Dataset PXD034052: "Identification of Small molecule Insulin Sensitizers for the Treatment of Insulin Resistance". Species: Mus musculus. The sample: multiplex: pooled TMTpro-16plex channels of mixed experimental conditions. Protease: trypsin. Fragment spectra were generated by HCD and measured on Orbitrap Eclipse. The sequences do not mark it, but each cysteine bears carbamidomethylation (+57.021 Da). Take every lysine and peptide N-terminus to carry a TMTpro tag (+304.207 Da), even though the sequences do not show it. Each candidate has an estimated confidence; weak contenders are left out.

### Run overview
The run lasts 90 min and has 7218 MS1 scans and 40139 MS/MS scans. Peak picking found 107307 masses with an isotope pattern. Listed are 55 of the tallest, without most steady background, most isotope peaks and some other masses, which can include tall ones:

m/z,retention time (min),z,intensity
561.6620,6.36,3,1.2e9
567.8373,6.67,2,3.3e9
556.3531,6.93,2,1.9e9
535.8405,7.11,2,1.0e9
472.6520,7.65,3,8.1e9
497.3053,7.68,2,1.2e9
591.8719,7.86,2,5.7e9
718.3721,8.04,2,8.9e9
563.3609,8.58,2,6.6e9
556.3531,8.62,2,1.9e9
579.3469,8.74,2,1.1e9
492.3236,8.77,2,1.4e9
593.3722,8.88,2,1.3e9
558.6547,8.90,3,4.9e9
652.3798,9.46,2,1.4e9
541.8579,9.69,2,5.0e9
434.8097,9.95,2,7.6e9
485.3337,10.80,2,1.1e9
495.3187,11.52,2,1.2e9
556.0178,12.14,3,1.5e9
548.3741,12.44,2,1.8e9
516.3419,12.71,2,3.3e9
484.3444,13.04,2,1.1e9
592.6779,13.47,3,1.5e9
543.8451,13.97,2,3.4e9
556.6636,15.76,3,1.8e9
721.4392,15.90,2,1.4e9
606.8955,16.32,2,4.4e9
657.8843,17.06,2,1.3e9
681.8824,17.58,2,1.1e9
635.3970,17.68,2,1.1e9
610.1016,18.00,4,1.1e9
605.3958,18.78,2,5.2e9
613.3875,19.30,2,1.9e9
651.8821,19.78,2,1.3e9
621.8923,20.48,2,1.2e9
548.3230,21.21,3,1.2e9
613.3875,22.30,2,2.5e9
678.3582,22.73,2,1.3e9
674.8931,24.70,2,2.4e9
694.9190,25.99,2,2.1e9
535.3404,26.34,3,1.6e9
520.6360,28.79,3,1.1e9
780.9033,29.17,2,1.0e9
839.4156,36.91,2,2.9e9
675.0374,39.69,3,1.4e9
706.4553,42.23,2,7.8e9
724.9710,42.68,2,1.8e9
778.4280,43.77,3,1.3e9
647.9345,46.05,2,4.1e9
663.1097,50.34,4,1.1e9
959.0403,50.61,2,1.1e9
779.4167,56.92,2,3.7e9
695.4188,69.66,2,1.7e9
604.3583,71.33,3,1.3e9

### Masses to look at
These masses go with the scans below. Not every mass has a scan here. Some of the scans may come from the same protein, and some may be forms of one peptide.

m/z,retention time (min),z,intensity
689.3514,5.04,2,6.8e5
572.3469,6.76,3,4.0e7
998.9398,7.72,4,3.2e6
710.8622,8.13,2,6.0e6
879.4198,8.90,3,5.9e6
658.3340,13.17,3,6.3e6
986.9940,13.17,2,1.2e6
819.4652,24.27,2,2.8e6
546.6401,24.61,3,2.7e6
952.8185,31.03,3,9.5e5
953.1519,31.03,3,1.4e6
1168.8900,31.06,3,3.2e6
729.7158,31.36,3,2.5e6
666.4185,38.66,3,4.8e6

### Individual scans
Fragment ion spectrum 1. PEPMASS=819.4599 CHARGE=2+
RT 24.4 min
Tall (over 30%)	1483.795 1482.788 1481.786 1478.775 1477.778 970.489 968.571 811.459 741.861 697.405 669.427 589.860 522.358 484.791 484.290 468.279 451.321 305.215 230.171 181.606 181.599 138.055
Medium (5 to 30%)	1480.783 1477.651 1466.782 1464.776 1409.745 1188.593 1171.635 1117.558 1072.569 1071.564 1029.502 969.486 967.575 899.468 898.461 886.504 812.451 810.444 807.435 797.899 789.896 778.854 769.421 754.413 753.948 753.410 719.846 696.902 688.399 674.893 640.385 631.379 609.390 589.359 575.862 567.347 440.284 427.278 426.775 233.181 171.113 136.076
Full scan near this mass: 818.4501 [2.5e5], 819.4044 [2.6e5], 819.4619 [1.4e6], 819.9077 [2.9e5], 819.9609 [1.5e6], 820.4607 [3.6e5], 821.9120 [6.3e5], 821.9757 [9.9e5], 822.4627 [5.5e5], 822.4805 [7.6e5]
Annotated peaks: 451.32 y1 | 522.36 y2 | 669.43 y3 | 1071.56 y7 | 468.28 b1 | 567.35 b2 | 753.41 b4 | 969.49 b6 | 440.28 a1 | 810.44 p-H2O++ | 136.08 imm(Y) | 305.22 whole tag
Best match: YVGETDFAK
Est. probability: 0.98
From: CAP-Gly domain-containing linker protein 2 (Clip2, Q9Z0H8)

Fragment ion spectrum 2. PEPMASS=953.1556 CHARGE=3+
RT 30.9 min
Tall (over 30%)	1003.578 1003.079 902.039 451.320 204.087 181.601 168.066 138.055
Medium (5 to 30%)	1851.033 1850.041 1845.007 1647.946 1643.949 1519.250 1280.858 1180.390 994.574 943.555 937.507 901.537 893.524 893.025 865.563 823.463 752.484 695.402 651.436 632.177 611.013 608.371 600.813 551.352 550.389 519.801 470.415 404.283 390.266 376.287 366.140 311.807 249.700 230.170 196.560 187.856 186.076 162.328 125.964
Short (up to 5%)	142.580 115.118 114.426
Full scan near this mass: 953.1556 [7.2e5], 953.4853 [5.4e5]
Annotated peaks: 451.32 y1 | 550.39 y2 | 651.44 y3 | 752.48 y4 | 865.56 y5 | 404.28 b1 | 551.35 b2 | 608.37 b3 | 695.40 b4 | 823.46 b5 | 937.51 b6 | 376.29 a1 | 138.06 HexNAc fragment | 168.07 HexNAc-2H2O | 186.08 HexNAc-H2O | 204.09 HexNAc | 366.14 HexHexNAc | 901.54 Y0++ | 1003.08 Y1++ | 902.04 Y0++ iso1 | 1003.58 Y1++ iso1
Best match: VFGSQN(HexNAc2Hex4)LTTVK as its M+1 isotope
Est. probability: 0.90
From: Hypoxia up-regulated protein 1 (Hyou1, Q9JKR6)

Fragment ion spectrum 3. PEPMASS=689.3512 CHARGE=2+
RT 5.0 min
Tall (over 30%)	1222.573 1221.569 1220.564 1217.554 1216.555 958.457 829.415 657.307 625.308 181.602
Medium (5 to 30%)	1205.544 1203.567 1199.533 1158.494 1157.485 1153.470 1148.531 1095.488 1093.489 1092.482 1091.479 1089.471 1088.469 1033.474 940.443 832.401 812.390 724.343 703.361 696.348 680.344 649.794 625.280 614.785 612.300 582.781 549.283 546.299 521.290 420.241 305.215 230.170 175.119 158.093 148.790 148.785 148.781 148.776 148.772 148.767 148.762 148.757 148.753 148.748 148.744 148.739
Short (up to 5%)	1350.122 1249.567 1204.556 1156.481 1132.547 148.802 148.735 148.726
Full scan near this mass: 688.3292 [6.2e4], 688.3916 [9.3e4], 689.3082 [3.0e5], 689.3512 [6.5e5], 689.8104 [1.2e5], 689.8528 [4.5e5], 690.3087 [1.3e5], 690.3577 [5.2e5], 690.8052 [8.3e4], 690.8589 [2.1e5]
Annotated peaks: 175.12 y1 | 546.30 y6 | 829.42 y9 | 958.46 y10 | 420.24 b1 | 549.28 b2 | 703.36 b4 | 832.40 b5 | 1033.47 b8 | 1132.55 b9 | 158.09 y1-NH3 | 812.39 y9-NH3 | 940.44 y10-H2O | 521.29 a2 | 680.34 p-H2O++ | 305.22 whole tag
Best match: DEPGEGSGVAR
Est. probability: 0.99
From: E3 ubiquitin-protein ligase UBR5 (Ubr5, Q80TP3)

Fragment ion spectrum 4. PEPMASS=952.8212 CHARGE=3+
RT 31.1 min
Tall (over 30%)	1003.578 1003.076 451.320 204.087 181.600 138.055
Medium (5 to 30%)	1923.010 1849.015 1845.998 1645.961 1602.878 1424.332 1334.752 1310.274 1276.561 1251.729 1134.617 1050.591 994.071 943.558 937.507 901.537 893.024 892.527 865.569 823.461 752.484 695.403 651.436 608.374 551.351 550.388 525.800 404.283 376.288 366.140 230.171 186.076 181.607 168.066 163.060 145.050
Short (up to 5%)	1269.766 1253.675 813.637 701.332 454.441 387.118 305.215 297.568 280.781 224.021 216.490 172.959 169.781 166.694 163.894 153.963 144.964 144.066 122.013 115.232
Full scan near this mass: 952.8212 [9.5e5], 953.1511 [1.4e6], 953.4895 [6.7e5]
Annotated peaks: 451.32 y1 | 550.39 y2 | 651.44 y3 | 752.48 y4 | 865.57 y5 | 1251.73 y9 | 404.28 b1 | 551.35 b2 | 608.37 b3 | 695.40 b4 | 823.46 b5 | 937.51 b6 | 1050.59 b7 | 1134.62 b8-NH3 | 376.29 a1 | 138.06 HexNAc fragment | 144.07 HexNAc fragment | 168.07 HexNAc-2H2O | 186.08 HexNAc-H2O | 204.09 HexNAc | 366.14 HexHexNAc | 901.54 Y0++ | 1003.08 Y1++ | 305.22 whole tag | 1003.58 Y1++ iso1
Best match: VFGSQN(HexNAc2Hex4)LTTVK
Est. probability: 0.90
From: Hypoxia up-regulated protein 1 (Hyou1, Q9JKR6)

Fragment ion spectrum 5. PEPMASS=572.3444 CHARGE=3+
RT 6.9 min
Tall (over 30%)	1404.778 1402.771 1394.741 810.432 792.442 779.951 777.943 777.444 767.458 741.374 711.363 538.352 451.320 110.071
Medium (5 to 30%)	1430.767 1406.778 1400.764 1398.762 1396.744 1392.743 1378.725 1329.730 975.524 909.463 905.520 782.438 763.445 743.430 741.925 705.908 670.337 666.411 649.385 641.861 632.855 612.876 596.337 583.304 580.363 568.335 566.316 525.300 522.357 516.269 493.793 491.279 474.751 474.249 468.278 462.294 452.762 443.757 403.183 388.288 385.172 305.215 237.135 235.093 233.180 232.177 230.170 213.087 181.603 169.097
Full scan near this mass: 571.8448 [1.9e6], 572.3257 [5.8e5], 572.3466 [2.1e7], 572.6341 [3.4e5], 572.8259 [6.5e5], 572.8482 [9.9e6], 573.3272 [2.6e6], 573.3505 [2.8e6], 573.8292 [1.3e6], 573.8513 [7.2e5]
Annotated peaks: 451.32 y1 | 580.36 y2 | 792.44 y4 | 612.88 y5++ | 491.28 b2 | 462.29 b3++ | 568.34 b5++ | 632.86 b6++ | 305.22 whole tag
Best match: GEKPDEK
Est. probability: 0.35
Other candidates: something unlisted (0.65)
From: Hypoxia up-regulated protein 1 (Hyou1, Q9JKR6), if the peptide is right

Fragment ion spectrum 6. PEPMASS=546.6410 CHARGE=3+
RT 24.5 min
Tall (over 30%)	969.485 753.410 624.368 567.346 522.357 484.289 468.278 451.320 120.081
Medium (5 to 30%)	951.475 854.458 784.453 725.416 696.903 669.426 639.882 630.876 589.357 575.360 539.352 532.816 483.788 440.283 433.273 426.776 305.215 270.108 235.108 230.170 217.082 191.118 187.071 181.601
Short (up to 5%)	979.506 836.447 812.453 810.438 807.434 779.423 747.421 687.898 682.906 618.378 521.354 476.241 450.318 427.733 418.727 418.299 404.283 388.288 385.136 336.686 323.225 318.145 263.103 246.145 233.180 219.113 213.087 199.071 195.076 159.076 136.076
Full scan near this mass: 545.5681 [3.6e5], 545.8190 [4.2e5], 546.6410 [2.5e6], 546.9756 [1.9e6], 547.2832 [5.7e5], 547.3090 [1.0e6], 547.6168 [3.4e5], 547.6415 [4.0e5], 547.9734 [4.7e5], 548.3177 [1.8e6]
Same neutral mass as scan 1, in a different charge state and at about the same time. Shared peaks include scan 1's b1, b2, b4, b6, y1, y2 and y3.
Annotated peaks: 451.32 y1 | 522.36 y2 | 669.43 y3 | 784.45 y4 | 468.28 b1 | 567.35 b2 | 624.37 b3 | 753.41 b4 | 854.46 b5 | 969.49 b6 | 836.45 b5-H2O | 951.48 b6-H2O | 440.28 a1 | 539.35 a2 | 725.42 a4 | 159.08 internal-GE-CO | 187.07 internal-GE | 191.12 internal-FA-CO | 199.07 internal-TD-H2O | 217.08 internal-TD | 219.11 internal-FA | 235.11 internal-DF-CO | 263.10 internal-DF | 120.08 imm(F) | 136.08 imm(Y) | 305.22 whole tag
Best match: YVGETDFAK
Est. probability: 0.99
From: CAP-Gly domain-containing linker protein 2 (Clip2, Q9Z0H8)

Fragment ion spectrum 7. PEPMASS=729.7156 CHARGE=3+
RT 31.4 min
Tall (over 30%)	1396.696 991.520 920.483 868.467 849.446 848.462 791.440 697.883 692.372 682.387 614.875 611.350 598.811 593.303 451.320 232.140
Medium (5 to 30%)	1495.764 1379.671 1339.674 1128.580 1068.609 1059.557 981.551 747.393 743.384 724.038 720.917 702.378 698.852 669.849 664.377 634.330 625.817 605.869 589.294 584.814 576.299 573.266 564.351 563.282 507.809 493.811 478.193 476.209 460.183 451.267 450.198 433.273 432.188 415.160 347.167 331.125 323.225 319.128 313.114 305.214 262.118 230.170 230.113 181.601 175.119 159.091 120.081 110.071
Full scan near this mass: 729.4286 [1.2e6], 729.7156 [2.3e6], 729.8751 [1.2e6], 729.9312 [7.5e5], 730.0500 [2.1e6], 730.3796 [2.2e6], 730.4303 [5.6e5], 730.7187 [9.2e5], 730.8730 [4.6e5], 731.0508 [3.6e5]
Annotated peaks: 175.12 y1 | 232.14 y2 | 347.17 y3 | 476.21 y4 | 589.29 y5 | 702.38 y6 | 849.45 y7 | 920.48 y8 | 991.52 y9 | 1128.58 y10 | 1339.67 y12 | 1396.70 y13 | 698.85 y13++ | 1495.76 y14 | 433.27 b1 | 593.30 b2 | 692.37 b3 | 791.44 b4 | 848.46 b5 | 1059.56 b7 | 598.81 b8++ | 634.33 b9++ | 669.85 b10++ | 743.38 b11++ | 1379.67 y13-NH3 | 625.82 b9-NH3++ | 664.38 a3 | 724.04 p-NH3+++ | 110.07 imm(H) | 120.08 imm(F) | 305.21 whole tag
Best match: QCVVGPNHAAFLLEDGR
Est. probability: 0.99
From: E3 ubiquitin-protein ligase UBR5 (Ubr5, Q80TP3)

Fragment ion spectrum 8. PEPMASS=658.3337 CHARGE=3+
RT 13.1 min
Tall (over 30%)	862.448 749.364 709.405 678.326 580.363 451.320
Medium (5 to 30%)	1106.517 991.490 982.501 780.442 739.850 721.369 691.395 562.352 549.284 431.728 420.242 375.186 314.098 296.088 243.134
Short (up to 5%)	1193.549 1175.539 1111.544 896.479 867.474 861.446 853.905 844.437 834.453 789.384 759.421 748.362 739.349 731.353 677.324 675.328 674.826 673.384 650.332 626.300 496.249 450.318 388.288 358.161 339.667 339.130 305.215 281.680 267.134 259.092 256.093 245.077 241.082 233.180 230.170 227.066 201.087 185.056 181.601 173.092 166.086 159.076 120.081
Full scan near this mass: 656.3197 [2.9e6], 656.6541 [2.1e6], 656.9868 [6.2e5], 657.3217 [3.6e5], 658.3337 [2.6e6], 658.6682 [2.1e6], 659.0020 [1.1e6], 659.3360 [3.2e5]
Annotated peaks: 451.32 y1 | 580.36 y2 | 709.41 y3 | 780.44 y4 | 867.47 y5 | 982.50 y6 | 1111.54 y7 | 420.24 b1 | 549.28 b2 | 678.33 b3 | 749.36 b4 | 862.45 b5 | 991.49 b6 | 1106.52 b7 | 1193.55 b8 | 562.35 y2-H2O | 281.68 y2-H2O++ | 691.40 y3-H2O | 731.35 b4-H2O | 844.44 b5-H2O | 1175.54 b8-H2O | 650.33 a3 | 721.37 a4 | 834.45 a5 | 159.08 internal-SA | 173.09 internal-EA-CO | 201.09 internal-EA | 227.07 internal-ED-H2O | 241.08 internal-EE-H2O | 243.13 internal-LE | 245.08 internal-ED | 259.09 internal-EE | 358.16 internal-LED | 305.22 whole tag
Best match: DEEALEDSAEEK
Est. probability: 0.99
From: Caveolae-associated protein 2 (Cavin2, Q63918)

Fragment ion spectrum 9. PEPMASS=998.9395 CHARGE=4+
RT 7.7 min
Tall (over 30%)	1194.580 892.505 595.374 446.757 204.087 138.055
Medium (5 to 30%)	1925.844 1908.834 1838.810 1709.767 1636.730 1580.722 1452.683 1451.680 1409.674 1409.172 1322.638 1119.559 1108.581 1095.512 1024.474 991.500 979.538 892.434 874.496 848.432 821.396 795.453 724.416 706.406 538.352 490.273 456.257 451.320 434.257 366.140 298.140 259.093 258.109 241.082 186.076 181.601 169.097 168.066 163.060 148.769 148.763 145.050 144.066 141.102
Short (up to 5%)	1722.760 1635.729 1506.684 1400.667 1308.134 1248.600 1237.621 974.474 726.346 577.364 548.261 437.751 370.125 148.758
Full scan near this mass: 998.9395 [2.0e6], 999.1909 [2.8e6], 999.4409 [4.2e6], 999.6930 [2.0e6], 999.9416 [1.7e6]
Annotated peaks: -
Best match: not identified

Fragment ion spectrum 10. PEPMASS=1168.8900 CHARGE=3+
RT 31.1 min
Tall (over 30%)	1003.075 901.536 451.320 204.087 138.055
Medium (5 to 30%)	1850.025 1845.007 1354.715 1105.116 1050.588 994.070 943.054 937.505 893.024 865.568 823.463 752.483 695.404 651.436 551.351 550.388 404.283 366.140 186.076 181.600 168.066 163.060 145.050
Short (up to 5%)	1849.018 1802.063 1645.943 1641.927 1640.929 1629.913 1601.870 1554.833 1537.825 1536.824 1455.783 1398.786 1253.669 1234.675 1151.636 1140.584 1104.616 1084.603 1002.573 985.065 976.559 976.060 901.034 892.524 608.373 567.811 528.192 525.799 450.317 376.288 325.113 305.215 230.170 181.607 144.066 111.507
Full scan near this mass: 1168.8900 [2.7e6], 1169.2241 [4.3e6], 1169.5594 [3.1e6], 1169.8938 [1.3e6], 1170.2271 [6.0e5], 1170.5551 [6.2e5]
Annotated peaks: 451.32 y1 | 550.39 y2 | 651.44 y3 | 752.48 y4 | 865.57 y5 | 1398.79 y10 | 404.28 b1 | 551.35 b2 | 608.37 b3 | 695.40 b4 | 823.46 b5 | 937.51 b6 | 1050.59 b7 | 1151.64 b8 | 1234.68 b9-H2O | 376.29 a1 | 138.06 HexNAc fragment | 144.07 HexNAc fragment | 168.07 HexNAc-2H2O | 186.08 HexNAc-H2O | 204.09 HexNAc | 366.14 HexHexNAc | 528.19 Hex2HexNAc | 901.54 Y0++ | 1003.08 Y1++ | 1104.62 Y2++ | 1802.06 Y0 | 305.22 whole tag | 1105.12 Y2++ iso1
Best match: VFGSQN(HexNAc2Hex8)LTTVK
Est. probability: 0.90
From: Hypoxia up-regulated protein 1 (Hyou1, Q9JKR6)

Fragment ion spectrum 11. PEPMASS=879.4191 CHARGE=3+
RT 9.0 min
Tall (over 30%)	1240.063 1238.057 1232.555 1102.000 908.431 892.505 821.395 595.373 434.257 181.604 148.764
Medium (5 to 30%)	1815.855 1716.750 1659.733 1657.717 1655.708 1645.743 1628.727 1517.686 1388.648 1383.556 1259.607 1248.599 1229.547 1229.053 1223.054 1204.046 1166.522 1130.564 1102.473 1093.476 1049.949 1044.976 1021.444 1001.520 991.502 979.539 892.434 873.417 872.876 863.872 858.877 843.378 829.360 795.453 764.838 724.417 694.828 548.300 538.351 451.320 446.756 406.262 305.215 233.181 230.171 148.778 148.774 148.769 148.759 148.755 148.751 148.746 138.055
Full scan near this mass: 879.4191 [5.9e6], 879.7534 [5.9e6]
Annotated peaks: 451.32 y1 | 538.35 y2 | 595.37 y3 | 724.42 y4 | 795.45 y5 | 892.51 y6 | 446.76 y6++ | 979.54 y7 | 1130.56 y8 | 1259.61 y9 | 1388.65 y10 | 694.83 y10++ | 1517.69 y11 | 1645.74 y12 | 1815.86 y14 | 908.43 y14++ | 1044.98 y17++ | 1102.00 y18++ | 434.26 b1 | 548.30 b2 | 821.40 b5 | 892.43 b6 | 991.50 b7 | 1248.60 b9 | 1657.72 b12 | 1628.73 y12-NH3 | 406.26 a1 | 873.42 p-H2O+++ | 305.22 whole tag
Best match: ENGTDAVQEEEESPAEGSK with a sodium ion in place of a proton (+21.982 Da); the site is not settled
Est. probability: 0.90
From: Hypoxia up-regulated protein 1 (Hyou1, Q9JKR6)

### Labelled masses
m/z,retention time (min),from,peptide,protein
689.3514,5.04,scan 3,DEPGEGSGVAR,Ubr5
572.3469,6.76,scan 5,GEKPDEK (only a guess),"Hyou1, if the peptide is right"
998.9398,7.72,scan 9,unlabelled,-
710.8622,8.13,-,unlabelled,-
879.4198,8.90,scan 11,ENGTDAVQEEEESPAEGSK with a sodium ion in place of a proton (+21.982 Da); the site is not settled,Hyou1
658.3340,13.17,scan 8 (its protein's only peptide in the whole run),DEEALEDSAEEK,Cavin2 (rests on one peptide)
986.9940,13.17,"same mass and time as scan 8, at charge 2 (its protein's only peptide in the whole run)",DEEALEDSAEEK,Cavin2 (rests on one peptide)
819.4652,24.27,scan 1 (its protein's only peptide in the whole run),YVGETDFAK,Clip2 (rests on one peptide)
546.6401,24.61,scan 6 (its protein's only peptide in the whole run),YVGETDFAK,Clip2 (rests on one peptide)
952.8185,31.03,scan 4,VFGSQN(HexNAc2Hex4)LTTVK,Hyou1
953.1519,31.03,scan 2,VFGSQN(HexNAc2Hex4)LTTVK as its M+1 isotope,Hyou1
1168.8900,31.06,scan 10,VFGSQN(HexNAc2Hex8)LTTVK,Hyou1
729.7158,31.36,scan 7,QCVVGPNHAAFLLEDGR,Ubr5
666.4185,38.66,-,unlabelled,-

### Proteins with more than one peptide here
- Scans 2, 4, 10 and 11: 2 peptides of Hypoxia up-regulated protein 1 (Hyou1, Q9JKR6). These scans cover residues 510-520 and 595-613 of its 999 residues. Scan 5 may belong here too.
- Scans 3 and 7: 2 peptides of E3 ubiquitin-protein ligase UBR5 (Ubr5, Q80TP3). These scans cover residues 50-66 and 2277-2287 of its 2792 residues.